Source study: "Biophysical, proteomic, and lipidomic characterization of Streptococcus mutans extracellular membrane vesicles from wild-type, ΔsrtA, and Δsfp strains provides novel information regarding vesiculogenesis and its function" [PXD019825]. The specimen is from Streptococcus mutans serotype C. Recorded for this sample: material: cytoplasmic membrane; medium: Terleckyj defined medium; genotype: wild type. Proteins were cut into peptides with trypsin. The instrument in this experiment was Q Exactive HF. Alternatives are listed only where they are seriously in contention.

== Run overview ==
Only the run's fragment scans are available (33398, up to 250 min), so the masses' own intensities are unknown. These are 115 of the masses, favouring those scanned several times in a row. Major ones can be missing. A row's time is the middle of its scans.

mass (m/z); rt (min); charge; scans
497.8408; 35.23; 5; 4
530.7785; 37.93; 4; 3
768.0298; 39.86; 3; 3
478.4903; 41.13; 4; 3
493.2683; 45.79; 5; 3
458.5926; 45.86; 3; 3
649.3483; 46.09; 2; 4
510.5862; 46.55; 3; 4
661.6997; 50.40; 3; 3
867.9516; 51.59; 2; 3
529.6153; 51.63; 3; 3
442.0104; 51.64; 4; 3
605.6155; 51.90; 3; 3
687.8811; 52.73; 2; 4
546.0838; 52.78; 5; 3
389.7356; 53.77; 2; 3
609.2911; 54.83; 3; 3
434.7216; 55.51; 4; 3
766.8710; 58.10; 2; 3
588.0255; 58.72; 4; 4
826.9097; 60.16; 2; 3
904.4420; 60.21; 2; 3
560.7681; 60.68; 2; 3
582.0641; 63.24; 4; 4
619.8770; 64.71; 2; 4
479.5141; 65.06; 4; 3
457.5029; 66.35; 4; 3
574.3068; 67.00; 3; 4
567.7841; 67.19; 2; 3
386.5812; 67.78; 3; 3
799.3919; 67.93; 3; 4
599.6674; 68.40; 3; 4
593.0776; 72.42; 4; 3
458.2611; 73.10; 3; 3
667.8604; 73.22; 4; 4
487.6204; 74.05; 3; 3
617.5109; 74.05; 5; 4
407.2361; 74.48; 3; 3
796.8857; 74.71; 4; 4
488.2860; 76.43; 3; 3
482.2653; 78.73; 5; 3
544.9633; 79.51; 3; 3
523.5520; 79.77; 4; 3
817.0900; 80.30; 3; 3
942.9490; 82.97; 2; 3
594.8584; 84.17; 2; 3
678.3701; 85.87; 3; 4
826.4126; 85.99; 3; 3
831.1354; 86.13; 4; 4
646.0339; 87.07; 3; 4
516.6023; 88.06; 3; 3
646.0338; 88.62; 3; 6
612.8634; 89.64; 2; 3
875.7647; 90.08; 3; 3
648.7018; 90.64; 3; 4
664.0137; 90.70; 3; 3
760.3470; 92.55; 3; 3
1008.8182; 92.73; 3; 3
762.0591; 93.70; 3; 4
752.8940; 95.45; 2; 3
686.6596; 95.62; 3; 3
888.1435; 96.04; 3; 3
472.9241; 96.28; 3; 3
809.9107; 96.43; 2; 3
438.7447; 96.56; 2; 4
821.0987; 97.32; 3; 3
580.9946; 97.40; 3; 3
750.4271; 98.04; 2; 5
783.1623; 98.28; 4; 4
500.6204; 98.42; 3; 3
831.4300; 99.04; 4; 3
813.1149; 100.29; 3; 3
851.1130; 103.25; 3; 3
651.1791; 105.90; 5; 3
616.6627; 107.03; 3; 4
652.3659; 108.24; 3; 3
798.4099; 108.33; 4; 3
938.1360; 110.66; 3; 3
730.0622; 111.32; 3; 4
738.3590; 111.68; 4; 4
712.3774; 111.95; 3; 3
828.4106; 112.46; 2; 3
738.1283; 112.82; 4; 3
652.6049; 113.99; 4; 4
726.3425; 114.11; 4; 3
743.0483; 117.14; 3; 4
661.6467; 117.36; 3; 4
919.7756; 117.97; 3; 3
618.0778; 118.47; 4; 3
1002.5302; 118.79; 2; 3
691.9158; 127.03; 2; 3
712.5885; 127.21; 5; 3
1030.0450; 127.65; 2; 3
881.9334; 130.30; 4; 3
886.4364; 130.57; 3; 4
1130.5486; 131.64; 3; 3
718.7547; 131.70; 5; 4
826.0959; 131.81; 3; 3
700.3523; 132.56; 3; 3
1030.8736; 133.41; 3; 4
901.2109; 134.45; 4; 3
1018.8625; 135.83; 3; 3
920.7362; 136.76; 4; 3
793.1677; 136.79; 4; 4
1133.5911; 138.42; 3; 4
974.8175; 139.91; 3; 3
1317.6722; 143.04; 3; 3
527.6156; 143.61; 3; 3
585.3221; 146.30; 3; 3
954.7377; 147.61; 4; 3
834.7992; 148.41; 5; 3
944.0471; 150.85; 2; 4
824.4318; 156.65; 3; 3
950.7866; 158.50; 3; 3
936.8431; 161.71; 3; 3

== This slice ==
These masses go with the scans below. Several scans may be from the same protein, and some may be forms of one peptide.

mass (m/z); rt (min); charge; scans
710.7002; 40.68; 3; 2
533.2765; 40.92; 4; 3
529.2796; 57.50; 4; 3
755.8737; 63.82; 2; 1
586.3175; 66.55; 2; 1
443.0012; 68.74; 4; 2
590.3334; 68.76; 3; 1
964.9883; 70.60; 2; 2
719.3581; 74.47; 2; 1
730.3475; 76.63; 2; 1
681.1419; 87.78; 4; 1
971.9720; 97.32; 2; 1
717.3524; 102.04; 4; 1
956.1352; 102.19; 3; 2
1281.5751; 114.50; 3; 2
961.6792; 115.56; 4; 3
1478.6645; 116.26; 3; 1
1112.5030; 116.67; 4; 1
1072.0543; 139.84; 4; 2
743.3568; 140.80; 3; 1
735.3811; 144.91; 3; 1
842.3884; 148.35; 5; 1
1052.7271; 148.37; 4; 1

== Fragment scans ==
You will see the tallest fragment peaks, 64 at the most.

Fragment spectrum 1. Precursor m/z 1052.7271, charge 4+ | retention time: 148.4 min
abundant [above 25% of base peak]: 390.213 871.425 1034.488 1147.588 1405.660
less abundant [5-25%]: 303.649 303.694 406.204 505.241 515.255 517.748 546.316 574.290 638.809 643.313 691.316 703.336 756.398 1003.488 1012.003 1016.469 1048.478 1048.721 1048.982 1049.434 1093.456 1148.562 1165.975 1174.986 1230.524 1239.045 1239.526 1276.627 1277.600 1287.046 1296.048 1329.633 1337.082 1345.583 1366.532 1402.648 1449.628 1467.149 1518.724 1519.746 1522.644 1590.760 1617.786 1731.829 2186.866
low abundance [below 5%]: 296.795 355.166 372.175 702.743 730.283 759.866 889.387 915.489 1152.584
First choice: RSAAEQIDYIEELVNKYPIITIEDAMDENDWDGWK and a calcium ion in place of two protons (+37.947 Da), position not fixed by the fragments
Conf.: 90%
Source protein: Enolase (eno, Q8DTS9)
Ion assignments: 372.18: int. IEE; 390.21: y_3; 505.24: y_4; 515.26: b_5; 517.75: b_9^2; 574.29: b_10^2; 638.81: b_11^2; 643.31: b_6; 691.32: y_5; 703.34: b_12^2; 756.40: b_7; 759.87: b_13^2; 871.43: b_8; 1003.49: b_17-NH3^2; 1012.00: b_17^2; 1016.47: b_9-H2O; 1034.49: b_9; 1048.48: precursor-NH3^4; 1048.72: precursor-NH3^4 isotope; 1049.43: y_8; 1093.46: y_18^2; 1147.59: b_10; 1165.98: y_19-H2O^2; 1174.99: y_19^2; 1230.52: y_20-NH3^2; 1239.05: y_20^2; 1276.63: b_11; 1287.05: y_21-H2O^2; 1296.05: y_21^2; 1337.08: y_22-NH3^2; 1345.58: y_22^2; 1366.53: y_11; 1405.66: b_12; 1518.72: b_13; 1522.64: y_25-NH3^2; 1617.79: b_14; 1731.83: b_15

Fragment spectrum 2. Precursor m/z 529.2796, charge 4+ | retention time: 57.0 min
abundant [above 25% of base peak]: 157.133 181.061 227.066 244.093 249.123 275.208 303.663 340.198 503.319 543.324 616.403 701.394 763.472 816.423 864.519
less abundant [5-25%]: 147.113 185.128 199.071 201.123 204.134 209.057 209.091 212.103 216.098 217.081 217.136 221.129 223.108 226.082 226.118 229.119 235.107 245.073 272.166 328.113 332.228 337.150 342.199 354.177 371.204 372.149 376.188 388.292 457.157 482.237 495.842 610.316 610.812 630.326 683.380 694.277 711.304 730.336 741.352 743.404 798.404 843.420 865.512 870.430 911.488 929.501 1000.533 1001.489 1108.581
First choice: DQQAIDKAMIALDGTPNKGK
Conf.: 99%
Source protein: Enolase (eno, Q8DTS9)
Ion assignments: 147.11: y_1; 204.13: y_2; 216.10: a_2; 226.08: b_2-H2O; 227.07: b_2-NH3; 244.09: b_2; 272.17: y_5^2; 332.23: y_3; 340.20: int. PNK; 342.20: y_7-H2O^2; 372.15: b_3; 543.32: y_5; 683.38: y_7-H2O; 701.39: y_7; 798.40: y_8-H2O; 816.42: y_8; 870.43: b_8; 911.49: y_9-H2O; 929.50: y_9; 1000.53: y_10

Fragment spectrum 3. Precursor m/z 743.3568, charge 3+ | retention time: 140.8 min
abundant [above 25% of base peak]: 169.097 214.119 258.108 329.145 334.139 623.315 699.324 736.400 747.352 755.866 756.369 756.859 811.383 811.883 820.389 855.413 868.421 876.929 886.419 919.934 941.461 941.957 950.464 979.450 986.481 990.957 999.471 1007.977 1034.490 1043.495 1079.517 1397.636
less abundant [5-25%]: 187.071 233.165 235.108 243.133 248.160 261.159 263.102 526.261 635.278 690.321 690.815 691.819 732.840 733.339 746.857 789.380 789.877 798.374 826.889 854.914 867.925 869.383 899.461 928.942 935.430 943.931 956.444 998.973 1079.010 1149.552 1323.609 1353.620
First choice: no peptide assigned

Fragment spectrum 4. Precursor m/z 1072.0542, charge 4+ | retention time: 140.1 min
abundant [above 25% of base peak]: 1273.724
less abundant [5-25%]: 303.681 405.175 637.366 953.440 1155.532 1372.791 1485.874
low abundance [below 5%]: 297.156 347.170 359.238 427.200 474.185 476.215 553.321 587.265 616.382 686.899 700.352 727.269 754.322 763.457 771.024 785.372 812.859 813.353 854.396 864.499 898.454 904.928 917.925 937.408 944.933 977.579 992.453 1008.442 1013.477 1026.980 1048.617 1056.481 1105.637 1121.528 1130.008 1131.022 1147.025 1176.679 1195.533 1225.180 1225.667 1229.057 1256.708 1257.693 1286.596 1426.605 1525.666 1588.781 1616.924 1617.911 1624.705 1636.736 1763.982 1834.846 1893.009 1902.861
First choice: VLPTPMMNIINGGSHSDAPIAFQEFM[Oxidation]IVPAGAPTFKEALR via the M+1 peak
Conf.: 35%
Runners-up: VLPTPMMNIIN[Deamidated]GGSHSDAPIAFQEFM[Oxidation]IVPAGAPTFKEALR (10%); VLPTPMM[Oxidation]NIINGGSHSDAPIAFQEFMIVPAGAPTFKEALR via the M+1 peak (5%); VLPTPM[Oxidation]MNIINGGSHSDAPIAFQEFMIVPAGAPTFKEALR via the M+1 peak (5%)
Source protein: Enolase (eno, Q8DTS9), if the peptide is right
Ion assignments for the leading candidate: 359.24: y_3; 616.38: y_5; 763.46: y_6; 864.50: y_7; 1225.18: y_22^2; 1257.69: y_12; 1616.92: y_15; 1763.98: y_16; 1893.01: y_17

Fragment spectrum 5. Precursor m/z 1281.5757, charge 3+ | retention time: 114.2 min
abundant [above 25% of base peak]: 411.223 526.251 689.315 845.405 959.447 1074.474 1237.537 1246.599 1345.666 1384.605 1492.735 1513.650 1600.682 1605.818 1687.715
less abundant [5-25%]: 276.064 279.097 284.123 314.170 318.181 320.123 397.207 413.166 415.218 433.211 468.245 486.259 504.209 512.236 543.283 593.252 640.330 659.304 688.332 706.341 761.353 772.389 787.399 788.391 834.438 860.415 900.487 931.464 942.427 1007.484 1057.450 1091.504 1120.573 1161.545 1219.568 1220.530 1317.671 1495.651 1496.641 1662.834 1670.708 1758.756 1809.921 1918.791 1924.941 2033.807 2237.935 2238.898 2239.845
First choice: AIETAGYKPGEEVFLGFDC[Carbamidomethyl]ASSEFYDNGVYDYTK
Conf.: 99%
Source protein: Enolase (eno, Q8DTS9)
Ion assignments: 276.06: int. DC[Carbamidomethyl]; 279.10: int. YD; 284.12: int. PGE; 314.17: b_3; 318.18: int. FLG; 320.12: int. GFD; 397.21: b_4-H2O; 411.22: y_3; 413.17: int. PGEE; 415.22: b_4; 433.21: int. LGFD; 468.25: b_5-H2O; 486.26: b_5; 512.24: int. PGEEV; 526.25: y_4; 543.28: b_6; 659.30: int. PGEEVF; 688.33: b_7-H2O; 689.32: y_5; 706.34: b_7; 788.39: y_6; 834.44: b_8; 845.41: y_7; 942.43: y_8-NH3; 959.45: y_8; 1057.45: y_9-NH3; 1074.47: y_9; 1237.54: y_10; 1246.60: b_12; 1317.67: a_13; 1345.67: b_13; 1384.61: y_11; 1492.74: b_14; 1495.65: y_12-H2O; 1513.65: y_12; 1600.68: y_13; 1605.82: b_15; 1662.83: b_16; 1687.72: y_14; 1758.76: y_15; 1809.92: b_17; 1918.79: y_16; 1924.94: b_18; 2033.81: y_17

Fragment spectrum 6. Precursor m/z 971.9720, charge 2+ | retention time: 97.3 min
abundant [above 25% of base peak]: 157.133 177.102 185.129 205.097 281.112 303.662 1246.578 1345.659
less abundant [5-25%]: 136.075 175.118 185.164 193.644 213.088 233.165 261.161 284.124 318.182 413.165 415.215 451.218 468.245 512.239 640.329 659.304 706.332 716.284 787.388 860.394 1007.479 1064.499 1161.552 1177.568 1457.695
Against scan 5, the neutral mass is about 1899.78 Da lighter. Recurring here: scan 5's b_4, b_7, b_12 and b_13.
First choice: AIETAGYKPGEEVFLGFD
Conf.: 90%
Source protein: Enolase (eno, Q8DTS9)
Ion assignments: 136.08: immonium Y; 157.13: a_2; 185.13: b_2; 281.11: y_2; 284.12: int. PGE; 318.18: int. FLG; 413.17: int. PGEE; 415.22: b_4; 451.22: y_4; 468.25: b_5-H2O; 659.30: int. PGEEVF; 706.33: b_7; 1246.58: b_12; 1345.66: b_13; 1457.70: y_13

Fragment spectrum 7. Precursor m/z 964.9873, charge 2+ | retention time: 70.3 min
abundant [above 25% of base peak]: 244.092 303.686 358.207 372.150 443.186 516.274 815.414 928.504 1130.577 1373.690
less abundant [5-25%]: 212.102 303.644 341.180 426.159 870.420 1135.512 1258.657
Relative to scan 2, the neutral mass is about 185.13 Da lighter. Recurring here: that scan's b_2, b_3 and b_8. Shifted by that mass: that scan's y_7 to 516.27 (y_5 here), y_10 to 815.41 (y_8 here).
First choice: DQQAIDKAMIALDGTPNK
Conf.: 99%
Source protein: Enolase (eno, Q8DTS9)
Ion assignments: 212.10: int. PN; 244.09: b_2; 341.18: y_3-NH3; 358.21: y_3; 372.15: b_3; 426.16: b_4-NH3; 443.19: b_4; 516.27: y_5; 815.41: y_8; 870.42: b_8; 928.50: y_9; 1130.58: y_11; 1258.66: y_12; 1373.69: y_13

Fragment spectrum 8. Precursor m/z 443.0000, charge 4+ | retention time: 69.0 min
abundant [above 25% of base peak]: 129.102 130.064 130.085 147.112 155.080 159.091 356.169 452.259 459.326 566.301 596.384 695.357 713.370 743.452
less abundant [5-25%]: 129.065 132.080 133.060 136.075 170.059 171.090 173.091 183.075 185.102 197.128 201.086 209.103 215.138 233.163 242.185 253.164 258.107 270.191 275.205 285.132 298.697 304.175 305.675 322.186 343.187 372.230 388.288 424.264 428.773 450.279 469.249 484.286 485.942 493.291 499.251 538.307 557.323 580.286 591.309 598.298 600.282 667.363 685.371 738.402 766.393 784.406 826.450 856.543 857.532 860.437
First choice: EALRWGAEIFHALKK
Conf.: 99%
Source protein: Enolase (eno, Q8DTS9)
Ion assignments: 129.07: int. GA; 129.10: y_1-H2O; 130.09: y_1-NH3; 147.11: y_1; 159.09: immonium W; 173.09: a_2; 183.08: b_2-H2O; 201.09: b_2; 209.10: int. HA; 242.19: int. LK; 258.11: int. GAE; 270.19: int. LR; 275.21: y_2; 285.13: int. FH; 298.70: y_5^2; 322.19: int. HAL; 343.19: int. RW; 356.17: int. FHA; 372.23: y_6^2; 388.29: y_3; 428.77: y_7^2; 450.28: int. HALK; 452.26: b_4-H2O; 459.33: y_4; 484.29: y_8-H2O^2; 485.94: y_12^3; 493.29: y_8^2; 557.32: y_10^2; 596.38: y_5; 685.37: a_6; 695.36: b_6-H2O; 713.37: b_6; 743.45: y_6; 766.39: b_7-H2O; 784.41: b_7; 856.54: y_7

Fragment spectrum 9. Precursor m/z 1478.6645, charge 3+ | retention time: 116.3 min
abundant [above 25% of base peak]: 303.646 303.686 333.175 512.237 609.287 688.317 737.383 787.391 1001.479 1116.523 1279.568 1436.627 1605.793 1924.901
First choice: AIETAGYKPGEEVFLGFDC[Carbamidomethyl]ASSEFYDNGVYDYTKFEGEK via the M+1 peak
Conf.: 45%
Runners-up: AIETAGYKPGEEVFLGFDC[Carbamidomethyl]ASSEFYDN[Deamidated]GVYDYTKFEGEK (15%)
Source protein: Enolase (eno, Q8DTS9), if the peptide is right
Ion assignments for the leading candidate: 333.18: y_3; 609.29: y_5; 688.32: b_7-H2O; 737.38: y_6; 1001.48: y_8; 1116.52: y_9; 1279.57: y_10; 1605.79: b_15; 1924.90: b_18

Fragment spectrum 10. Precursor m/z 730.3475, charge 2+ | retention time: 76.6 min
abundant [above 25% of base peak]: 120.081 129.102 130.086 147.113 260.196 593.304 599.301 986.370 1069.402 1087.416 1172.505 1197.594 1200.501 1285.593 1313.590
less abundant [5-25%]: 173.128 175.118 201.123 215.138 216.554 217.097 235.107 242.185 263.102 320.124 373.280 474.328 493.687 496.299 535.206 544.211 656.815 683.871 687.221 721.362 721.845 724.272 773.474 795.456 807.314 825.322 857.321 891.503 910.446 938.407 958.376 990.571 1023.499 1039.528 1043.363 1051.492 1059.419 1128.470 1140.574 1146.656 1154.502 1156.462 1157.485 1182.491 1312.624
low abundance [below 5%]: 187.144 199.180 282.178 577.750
First choice: FDGTEDAVETIIK with a sodium ion in place of a proton (+21.982 Da); the site is not settled
Conf.: 90%
Source protein: Enolase (eno, Q8DTS9)
Ion assignments: 120.08: immonium F; 129.10: y_1-H2O; 130.09: y_1-NH3; 147.11: y_1; 187.14: int. TI-CO; 215.14: int. TI; 235.11: a_2; 242.19: y_2-H2O; 260.20: y_2; 263.10: b_2; 320.12: b_3; 373.28: y_3; 474.33: y_4; 599.30: y_11^2; 656.82: y_12^2; 687.22: b_6; 773.47: y_7; 857.32: b_8; 958.38: a_9; 986.37: b_9; 1039.53: y_9; 1059.42: a_10; 1069.40: b_10-H2O; 1087.42: b_10; 1140.57: y_10; 1172.51: a_11; 1182.49: b_11-H2O; 1197.59: y_11; 1200.50: b_11; 1285.59: a_12; 1312.62: y_12; 1313.59: b_12

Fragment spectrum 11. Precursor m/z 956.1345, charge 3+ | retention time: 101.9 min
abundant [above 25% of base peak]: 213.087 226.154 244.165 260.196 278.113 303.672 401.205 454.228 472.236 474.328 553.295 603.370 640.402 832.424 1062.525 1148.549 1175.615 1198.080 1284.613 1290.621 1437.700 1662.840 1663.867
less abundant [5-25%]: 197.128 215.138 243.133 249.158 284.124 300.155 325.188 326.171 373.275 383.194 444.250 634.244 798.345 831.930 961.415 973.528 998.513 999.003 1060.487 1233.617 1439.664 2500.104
Compared with scan 10, this peptide measures about 1406.70 Da heavier. The peaks in common include that scan's y_2, y_3 and y_4.
First choice: GLETAVGDEGGFAPKFDGTEDAVETIIK
Conf.: 90%
Source protein: Enolase (eno, Q8DTS9)
Ion assignments: 197.13: int. TI-H2O; 215.14: int. TI; 226.15: int. PK; 243.13: int. LE; 260.20: y_2; 300.16: b_3; 373.28: y_3; 383.19: b_4-H2O; 401.21: b_4; 454.23: b_5-H2O; 472.24: b_5; 474.33: y_4; 553.30: b_6-H2O; 603.37: y_5; 831.93: y_15^2; 1062.53: y_20^2; 1148.55: y_22^2; 1175.62: y_11; 1198.08: y_23^2; 1233.62: y_24^2; 1290.62: y_12; 1437.70: y_13; 1662.84: y_15

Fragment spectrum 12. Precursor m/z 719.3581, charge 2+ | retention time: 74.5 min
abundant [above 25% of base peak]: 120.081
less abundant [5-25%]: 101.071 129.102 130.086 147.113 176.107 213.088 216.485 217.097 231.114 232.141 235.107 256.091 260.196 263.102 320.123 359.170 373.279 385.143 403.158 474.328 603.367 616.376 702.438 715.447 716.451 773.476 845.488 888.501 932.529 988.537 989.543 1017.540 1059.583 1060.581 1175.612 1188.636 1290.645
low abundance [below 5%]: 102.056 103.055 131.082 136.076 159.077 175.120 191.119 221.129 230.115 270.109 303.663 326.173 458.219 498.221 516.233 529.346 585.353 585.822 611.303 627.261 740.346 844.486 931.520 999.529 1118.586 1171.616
Against scan 10, the neutral mass is about 21.98 Da lighter. Shared peaks include that scan's b_2, b_3, y_1, y_2, y_3, y_4 and y_7. Moved by the same mass: that scan's y_9 to 1017.54, y_10 to 1118.59, y_11 to 1175.61, y_12 to 1290.65.
First choice: FDGTEDAVETIIK
Conf.: 99%
Source protein: Enolase (eno, Q8DTS9)
Ion assignments: 102.06: immonium E; 120.08: immonium F; 129.10: y_1-H2O; 130.09: y_1-NH3; 131.08: int. GT-CO; 147.11: y_1; 159.08: int. GT; 235.11: a_2; 260.20: y_2; 263.10: b_2; 320.12: b_3; 373.28: y_3; 403.16: b_4-H2O; 474.33: y_4; 603.37: y_5; 702.44: y_6; 773.48: y_7; 888.50: y_8; 999.53: y_9-H2O; 1017.54: y_9; 1118.59: y_10; 1175.61: y_11; 1290.65: y_12

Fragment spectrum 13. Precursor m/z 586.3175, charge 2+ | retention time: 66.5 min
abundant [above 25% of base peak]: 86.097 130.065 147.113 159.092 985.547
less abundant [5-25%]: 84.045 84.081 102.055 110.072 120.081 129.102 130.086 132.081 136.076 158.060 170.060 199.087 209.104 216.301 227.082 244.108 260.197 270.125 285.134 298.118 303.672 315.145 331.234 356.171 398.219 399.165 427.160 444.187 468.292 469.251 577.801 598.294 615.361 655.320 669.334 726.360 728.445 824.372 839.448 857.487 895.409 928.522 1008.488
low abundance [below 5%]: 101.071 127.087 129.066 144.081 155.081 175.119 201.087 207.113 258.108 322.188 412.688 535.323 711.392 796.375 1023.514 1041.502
First choice: WGAEIFHALK
Conf.: 99%
Source protein: Enolase (eno, Q8DTS9)
Ion assignments: 84.05: immonium E-H2O; 84.08: immonium K-NH3; 86.10: immonium L/I; 101.07: int. GA-CO; 102.06: immonium E; 110.07: immonium H; 120.08: immonium F; 129.07: int. GA; 129.10: y_1-H2O; 130.09: y_1-NH3; 147.11: y_1; 159.09: immonium W; 201.09: int. AE; 209.10: int. HA; 244.11: b_2; 258.11: int. GAE; 260.20: y_2; 285.13: int. FH; 315.15: b_3; 322.19: int. HAL; 331.23: y_3; 356.17: int. FHA; 398.22: int. IFH; 444.19: b_4; 468.29: y_4; 469.25: int. IFHA; 577.80: precursor-NH3^2; 615.36: y_5; 728.45: y_6; 857.49: y_7; 928.52: y_8; 985.55: y_9

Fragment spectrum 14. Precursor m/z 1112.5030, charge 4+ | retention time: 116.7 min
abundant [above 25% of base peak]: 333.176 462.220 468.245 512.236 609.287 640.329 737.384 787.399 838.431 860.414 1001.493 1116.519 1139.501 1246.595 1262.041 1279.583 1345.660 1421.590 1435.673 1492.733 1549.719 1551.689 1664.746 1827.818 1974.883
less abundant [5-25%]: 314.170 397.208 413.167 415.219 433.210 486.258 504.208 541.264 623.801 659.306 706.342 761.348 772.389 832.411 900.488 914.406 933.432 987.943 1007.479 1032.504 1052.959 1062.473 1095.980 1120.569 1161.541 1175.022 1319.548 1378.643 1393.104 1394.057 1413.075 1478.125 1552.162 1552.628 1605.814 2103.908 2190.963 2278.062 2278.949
Against scan 5, this peptide measures about 604.28 Da heavier. Recurring here: scan 5's b_3, b_4, b_5, b_7, b_12, b_13, b_14 and b_15.
First choice: AIETAGYKPGEEVFLGFDC[Propionamide]ASSEFYDNGVYDYTKFEGEK
Conf.: 90%
Source protein: Enolase (eno, Q8DTS9)
Ion assignments: 314.17: b_3; 333.18: y_3; 397.21: b_4-H2O; 413.17: int. PGEE; 415.22: b_4; 433.21: int. LGFD; 462.22: y_4; 468.25: b_5-H2O; 486.26: b_5; 512.24: int. PGEEV; 609.29: y_5; 623.80: b_12^2; 659.31: int. PGEEVF; 706.34: b_7; 737.38: y_6; 838.43: y_7; 914.41: y_15^2; 987.94: y_16^2; 1001.49: y_8; 1095.98: y_18^2; 1116.52: y_9; 1139.50: y_19^2; 1175.02: y_20^2; 1246.60: b_12; 1262.04: y_21^2; 1279.58: y_10; 1319.55: y_22^2; 1345.66: b_13; 1378.64: y_11; 1413.08: y_24-NH3^2; 1421.59: y_24^2; 1435.67: y_12; 1478.13: y_25^2; 1492.73: b_14; 1549.72: y_13; 1551.69: y_26^2; 1605.81: b_15; 1664.75: y_14; 1827.82: y_15; 1974.88: y_16; 2103.91: y_17; 2190.96: y_18

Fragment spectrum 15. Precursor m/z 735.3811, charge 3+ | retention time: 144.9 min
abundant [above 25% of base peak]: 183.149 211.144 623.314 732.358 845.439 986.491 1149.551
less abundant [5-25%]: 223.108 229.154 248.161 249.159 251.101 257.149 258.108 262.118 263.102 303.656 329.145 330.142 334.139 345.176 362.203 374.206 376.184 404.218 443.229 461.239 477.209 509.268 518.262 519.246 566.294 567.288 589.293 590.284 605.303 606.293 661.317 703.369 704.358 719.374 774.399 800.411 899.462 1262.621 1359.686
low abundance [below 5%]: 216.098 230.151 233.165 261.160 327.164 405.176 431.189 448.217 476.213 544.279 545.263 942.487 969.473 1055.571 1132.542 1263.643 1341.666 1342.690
First choice: AAADFLE[Methyl]IPLYSYLGGFNTK
Conf.: 90%
Source protein: Enolase (eno, Q8DTS9)
Ion assignments: 183.15: int. IP-CO; 211.14: int. IP; 216.10: int. NT; 223.11: int. YS-CO; 229.15: int. LE[Methyl]-CO; 230.15: y_2-H2O; 233.17: int. FL-CO; 248.16: y_2; 251.10: int. YS; 257.15: int. LE[Methyl]; 258.11: int. AAD; 261.16: int. FL; 262.12: int. FN; 263.10: int. DF; 329.15: b_4; 334.14: int. ADF; 345.18: y_3-NH3; 362.20: y_3; 374.21: int. PLY; 376.18: int. DFL; 404.22: int. FLE[Methyl]; 405.18: int. AADF; 448.22: a_5; 461.24: int. PLYS; 476.21: b_5; 509.27: y_4; 519.25: int. DFLE[Methyl]; 566.29: y_5; 589.29: b_6; 605.30: y_6-H2O; 606.29: y_6-NH3; 623.31: y_6; 704.36: a_7; 719.37: y_7-NH3; 732.36: b_7; 845.44: b_8; 899.46: y_8; 942.49: b_9; 969.47: y_9-NH3; 986.49: y_9; 1055.57: b_10; 1132.54: y_10-NH3; 1149.55: y_10; 1262.62: y_11; 1341.67: y_12-H2O; 1342.69: y_12-NH3; 1359.69: y_12

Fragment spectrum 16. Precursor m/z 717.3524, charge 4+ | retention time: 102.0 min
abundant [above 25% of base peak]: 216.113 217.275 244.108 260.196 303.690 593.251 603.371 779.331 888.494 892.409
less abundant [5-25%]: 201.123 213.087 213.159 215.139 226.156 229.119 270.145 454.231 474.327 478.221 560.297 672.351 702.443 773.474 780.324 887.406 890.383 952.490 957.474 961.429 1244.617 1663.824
Same neutral mass as scan 11, at another charge and at about the same time. The peaks in common include scan 11's y_2, y_4 and y_5.
First choice: GLETAVGDEGGFAPKFDGTEDAVETIIK
Conf.: 60%
Source protein: Enolase (eno, Q8DTS9), if the peptide is right
Ion assignments: 260.20: y_2; 454.23: b_5-H2O; 474.33: y_4; 603.37: y_5; 702.44: y_6; 773.47: y_7; 888.49: y_8

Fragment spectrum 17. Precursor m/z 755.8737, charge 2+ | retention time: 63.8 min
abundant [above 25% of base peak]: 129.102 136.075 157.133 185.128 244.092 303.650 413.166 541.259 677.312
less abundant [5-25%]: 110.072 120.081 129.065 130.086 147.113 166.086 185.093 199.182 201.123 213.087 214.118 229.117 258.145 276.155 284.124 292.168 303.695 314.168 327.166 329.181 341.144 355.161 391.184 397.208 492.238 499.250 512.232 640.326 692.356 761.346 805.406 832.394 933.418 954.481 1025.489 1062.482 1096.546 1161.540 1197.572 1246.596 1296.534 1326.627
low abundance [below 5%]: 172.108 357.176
Compared with scan 6, the neutral mass is about 432.20 Da lighter. The peaks in common include scan 6's b_2 and b_12. Moved by the same mass: that scan's y_13 to 1025.49 (y_9 here).
First choice: AIETAGYKPGEEVF
Conf.: 99%
Source protein: Enolase (eno, Q8DTS9)
Ion assignments: 120.08: immonium F; 129.07: int. AG; 136.08: immonium Y; 157.13: a_2; 166.09: y_1; 185.13: b_2; 201.12: int. EV-CO; 229.12: int. EV; 284.12: int. PGE; 314.17: b_3; 397.21: b_4-H2O; 413.17: int. PGEE; 512.23: int. PGEEV; 677.31: y_6; 805.41: y_7; 1025.49: y_9; 1096.55: y_10; 1197.57: y_11; 1246.60: b_12; 1326.63: y_12

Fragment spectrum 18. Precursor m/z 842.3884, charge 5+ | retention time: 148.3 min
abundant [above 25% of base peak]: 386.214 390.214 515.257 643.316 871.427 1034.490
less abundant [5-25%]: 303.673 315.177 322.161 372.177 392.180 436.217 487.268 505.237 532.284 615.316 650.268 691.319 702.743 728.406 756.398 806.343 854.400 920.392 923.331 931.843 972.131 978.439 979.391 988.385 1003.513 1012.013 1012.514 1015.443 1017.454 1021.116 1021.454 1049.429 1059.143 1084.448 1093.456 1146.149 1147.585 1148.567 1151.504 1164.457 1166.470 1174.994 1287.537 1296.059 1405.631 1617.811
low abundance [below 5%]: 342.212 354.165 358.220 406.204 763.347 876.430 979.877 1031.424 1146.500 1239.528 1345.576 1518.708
Same neutral mass as scan 1, at another charge and at about the same time. Shared peaks include scan 1's y_3, y_4, y_5, y_8, y_18^2, y_19^2, y_21^2 and y_22^2.
First choice: RSAAEQIDYIEELVNKYPIITIEDAMDENDWDGWK and a calcium ion in place of two protons (+37.947 Da), position not fixed by the fragments
Conf.: 90%
Source protein: Enolase (eno, Q8DTS9)
Ion assignments: 315.18: b_3; 322.16: b_6^2; 342.21: int. VNK; 354.17: int. IEE-H2O; 358.22: a_4; 372.18: int. IEE; 386.21: b_4; 390.21: y_3; 392.18: int. IDY; 436.22: b_8^2; 505.24: y_4; 515.26: b_5; 615.32: a_6; 643.32: b_6; 691.32: y_5; 728.41: a_7; 756.40: b_7; 806.34: y_6; 854.40: b_8-NH3; 871.43: b_8; 920.39: y_7; 923.33: y_15-NH3^2; 931.84: y_15^2; 979.39: y_16-H2O^2; 979.88: y_16-NH3^2; 988.39: y_16^2; 1012.01: b_17^2; 1012.51: b_17^2 isotope; 1017.45: b_9-NH3; 1021.12: y_25^3; 1021.45: y_25^3 isotope; 1031.42: y_8-H2O; 1034.49: b_9; 1049.43: y_8; 1084.45: y_18-H2O^2; 1093.46: y_18^2; 1147.59: b_10; 1151.50: y_28^3; 1164.46: y_9; 1166.47: y_19-NH3^2; 1174.99: y_19^2; 1287.54: y_21-NH3^2; 1296.06: y_21^2; 1345.58: y_22^2; 1617.81: b_14

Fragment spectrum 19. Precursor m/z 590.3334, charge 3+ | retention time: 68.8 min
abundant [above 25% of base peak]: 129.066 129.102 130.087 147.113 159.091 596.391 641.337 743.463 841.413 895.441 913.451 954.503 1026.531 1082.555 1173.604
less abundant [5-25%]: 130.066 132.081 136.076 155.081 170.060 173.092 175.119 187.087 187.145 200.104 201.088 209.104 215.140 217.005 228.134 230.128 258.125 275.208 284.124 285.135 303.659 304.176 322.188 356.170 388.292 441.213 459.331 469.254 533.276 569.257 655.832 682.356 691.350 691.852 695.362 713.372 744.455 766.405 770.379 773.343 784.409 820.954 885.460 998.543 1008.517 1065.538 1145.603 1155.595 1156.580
The same neutral mass as scan 8, at another charge and at about the same time. Shared peaks include scan 8's b_6, b_7, y_1, y_2, y_3, y_4, y_5 and y_6.
First choice: EALRWGAEIFHALKK
Conf.: 99%
Source protein: Enolase (eno, Q8DTS9)
Ion assignments: 129.07: int. GA; 129.10: y_1-H2O; 130.09: y_1-NH3; 147.11: y_1; 159.09: immonium W; 173.09: a_2; 201.09: b_2; 209.10: int. HA; 275.21: y_2; 285.14: int. FH; 322.19: int. HAL; 356.17: int. FHA; 388.29: y_3; 459.33: y_4; 469.25: int. IFHA; 596.39: y_5; 655.83: b_11^2; 682.36: b_12-H2O^2; 691.35: b_12^2; 691.85: b_12^2 isotope; 695.36: b_6-H2O; 713.37: b_6; 743.46: y_6; 766.41: b_7-H2O; 784.41: b_7; 885.46: a_8; 895.44: b_8-H2O; 913.45: b_8; 998.54: a_9; 1008.52: b_9-H2O; 1026.53: b_9; 1145.60: a_10; 1155.60: b_10-H2O; 1156.58: b_10-NH3; 1173.60: b_10

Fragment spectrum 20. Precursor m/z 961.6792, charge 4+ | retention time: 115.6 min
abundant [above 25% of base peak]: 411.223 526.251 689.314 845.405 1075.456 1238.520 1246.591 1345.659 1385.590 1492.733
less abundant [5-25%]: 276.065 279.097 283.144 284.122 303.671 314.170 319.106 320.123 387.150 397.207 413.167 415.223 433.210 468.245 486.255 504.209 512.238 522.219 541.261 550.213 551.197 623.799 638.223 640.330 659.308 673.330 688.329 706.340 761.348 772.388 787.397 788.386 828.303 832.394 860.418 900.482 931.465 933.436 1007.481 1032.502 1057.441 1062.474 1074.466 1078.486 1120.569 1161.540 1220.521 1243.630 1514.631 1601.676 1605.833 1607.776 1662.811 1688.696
Relative to scan 5, the neutral mass is about 0.98 Da heavier. Recurring here: that scan's b_13, b_14, b_15, y_3, y_4, y_5, y_6 and y_7. Shifted by that mass: scan 5's y_9 to 1075.46, y_10 to 1238.52, y_11 to 1385.59, y_12 to 1514.63, y_13 to 1601.68.
First choice: AIETAGYKPGEEVFLGFDC[Carbamidomethyl]ASSEFYDN[Deamidated]GVYDYTK
Conf.: 98%
Source protein: Enolase (eno, Q8DTS9)
Ion assignments: 276.07: int. DC[Carbamidomethyl]; 279.10: int. YD; 284.12: int. PGE; 314.17: b_3; 319.11: int. C[Carbamidomethyl]AS; 320.12: int. GFD; 387.15: int. DN[Deamidated]GV; 397.21: b_4-H2O; 411.22: y_3; 413.17: int. PGEE; 415.22: b_4; 433.21: int. LGFD; 468.25: b_5-H2O; 486.26: b_5; 512.24: int. PGEEV; 526.25: y_4; 623.80: b_12^2; 673.33: b_13^2; 688.33: b_7-H2O; 689.31: y_5; 706.34: b_7; 788.39: y_6; 845.41: y_7; 1057.44: y_9-H2O; 1075.46: y_9; 1220.52: y_32^3; 1238.52: y_10; 1246.59: b_12; 1345.66: b_13; 1385.59: y_11; 1492.73: b_14; 1514.63: y_12; 1601.68: y_13; 1605.83: b_15; 1688.70: y_14

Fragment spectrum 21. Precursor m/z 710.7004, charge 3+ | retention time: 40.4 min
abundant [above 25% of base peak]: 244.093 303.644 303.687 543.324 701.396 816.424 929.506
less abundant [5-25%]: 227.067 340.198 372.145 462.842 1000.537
Relative to scan 2, this peptide measures about 15.99 Da heavier. The peaks in common include that scan's b_2, y_5, y_7, y_8, y_9 and y_10.
First choice: DQQAIDKAM[Oxidation]IALDGTPNKGK
Conf.: 90%
Source protein: Enolase (eno, Q8DTS9)
Ion assignments: 227.07: b_2-NH3; 244.09: b_2; 340.20: int. PNK; 543.32: y_5; 701.40: y_7; 816.42: y_8; 929.51: y_9; 1000.54: y_10

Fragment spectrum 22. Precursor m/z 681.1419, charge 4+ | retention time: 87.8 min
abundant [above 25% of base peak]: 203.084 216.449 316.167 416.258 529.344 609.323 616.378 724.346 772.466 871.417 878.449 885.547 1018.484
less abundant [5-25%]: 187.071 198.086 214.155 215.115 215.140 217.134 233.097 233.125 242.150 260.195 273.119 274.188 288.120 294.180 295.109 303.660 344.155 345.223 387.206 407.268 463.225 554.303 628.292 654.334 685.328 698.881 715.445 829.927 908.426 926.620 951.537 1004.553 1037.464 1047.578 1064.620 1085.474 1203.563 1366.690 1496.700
First choice: AMIALDGTPNKGKLGANAILGVSIAVAR
Conf.: 90%
Source protein: Enolase (eno, Q8DTS9)
Ion assignments: 203.08: b_2; 242.15: int. LGA; 316.17: b_3; 345.22: y_3; 387.21: b_4; 416.26: y_4; 529.34: y_5; 616.38: y_6; 654.33: b_7-H2O; 715.45: y_7; 772.47: y_8; 885.55: y_9

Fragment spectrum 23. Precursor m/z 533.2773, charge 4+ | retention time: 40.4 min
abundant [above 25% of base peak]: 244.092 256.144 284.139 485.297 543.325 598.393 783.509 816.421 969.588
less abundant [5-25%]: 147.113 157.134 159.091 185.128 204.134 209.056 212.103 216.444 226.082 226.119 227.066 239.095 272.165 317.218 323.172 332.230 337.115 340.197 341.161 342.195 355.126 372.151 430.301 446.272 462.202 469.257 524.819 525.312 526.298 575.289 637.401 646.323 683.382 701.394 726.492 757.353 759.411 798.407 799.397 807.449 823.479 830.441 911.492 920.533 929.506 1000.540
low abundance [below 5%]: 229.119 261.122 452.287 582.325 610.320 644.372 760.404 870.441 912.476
The same neutral mass as scan 21, at another charge and at about the same time. The peaks in common include that scan's b_2, y_5, y_7, y_8, y_9 and y_10.
First choice: DQQAIDKAM[Oxidation]IALDGTPNKGK
Conf.: 99%
Source protein: Enolase (eno, Q8DTS9)
Ion assignments: 147.11: y_1; 204.13: y_2; 226.08: b_2-H2O; 227.07: b_2-NH3; 244.09: b_2; 272.17: y_5^2; 332.23: y_3; 340.20: int. PNK; 342.20: y_7-H2O^2; 355.13: b_3-NH3; 372.15: b_3; 446.27: y_4; 462.20: int. DKAM[Oxidation]; 526.30: y_5-NH3; 543.33: y_5; 644.37: y_6; 683.38: y_7-H2O; 701.39: y_7; 798.41: y_8-H2O; 799.40: b_7; 816.42: y_8; 911.49: y_9-H2O; 912.48: y_9-NH3; 929.51: y_9; 1000.54: y_10

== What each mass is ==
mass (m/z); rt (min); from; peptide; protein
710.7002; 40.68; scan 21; DQQAIDKAM[Oxidation]IALDGTPNKGK; eno
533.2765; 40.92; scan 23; DQQAIDKAM[Oxidation]IALDGTPNKGK; eno
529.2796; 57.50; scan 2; DQQAIDKAMIALDGTPNKGK; eno
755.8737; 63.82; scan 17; AIETAGYKPGEEVF; eno
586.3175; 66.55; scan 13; WGAEIFHALK; eno
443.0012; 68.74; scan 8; EALRWGAEIFHALKK; eno
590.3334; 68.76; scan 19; EALRWGAEIFHALKK; eno
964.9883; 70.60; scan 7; DQQAIDKAMIALDGTPNK; eno
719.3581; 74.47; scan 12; FDGTEDAVETIIK; eno
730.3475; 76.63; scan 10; FDGTEDAVETIIK and a sodium ion in place of a proton (+21.982 Da), position not fixed by the fragments; eno
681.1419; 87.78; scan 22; AMIALDGTPNKGKLGANAILGVSIAVAR; eno
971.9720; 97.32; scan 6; AIETAGYKPGEEVFLGFD; eno
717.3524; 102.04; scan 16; GLETAVGDEGGFAPKFDGTEDAVETIIK (uncertain); eno, if the peptide is right
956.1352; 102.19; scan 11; GLETAVGDEGGFAPKFDGTEDAVETIIK; eno
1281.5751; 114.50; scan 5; AIETAGYKPGEEVFLGFDC[Carbamidomethyl]ASSEFYDNGVYDYTK; eno
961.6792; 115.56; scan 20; AIETAGYKPGEEVFLGFDC[Carbamidomethyl]ASSEFYDN[Deamidated]GVYDYTK; eno
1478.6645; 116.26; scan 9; AIETAGYKPGEEVFLGFDC[Carbamidomethyl]ASSEFYDNGVYDYTKFEGEK via the M+1 peak (only a guess); eno, if the peptide is right
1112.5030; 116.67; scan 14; AIETAGYKPGEEVFLGFDC[Propionamide]ASSEFYDNGVYDYTKFEGEK; eno
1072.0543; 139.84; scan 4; VLPTPMMNIINGGSHSDAPIAFQEFM[Oxidation]IVPAGAPTFKEALR via the M+1 peak (only a guess); eno, if the peptide is right
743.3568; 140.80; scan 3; unassigned; -
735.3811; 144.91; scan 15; AAADFLE[Methyl]IPLYSYLGGFNTK; eno
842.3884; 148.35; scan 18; RSAAEQIDYIEELVNKYPIITIEDAMDENDWDGWK, carrying a calcium ion in place of two protons (+37.947 Da) at an undetermined site; eno
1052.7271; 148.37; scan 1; RSAAEQIDYIEELVNKYPIITIEDAMDENDWDGWK plus a calcium ion in place of two protons (+37.947 Da), site not determined; eno

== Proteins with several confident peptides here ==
- Scans 1, 2, 5, 6, 7, 8, 10, 11, 12, 13, 14, 15, 17, 18, 19, 20, 21, 22 and 23: 13 peptides of Enolase (eno, Q8DTS9). These scans cover residues 86-140, 177-191, 197-263 and 267-301 of its 432 residues. Scans 4, 9 and 16 may belong here too.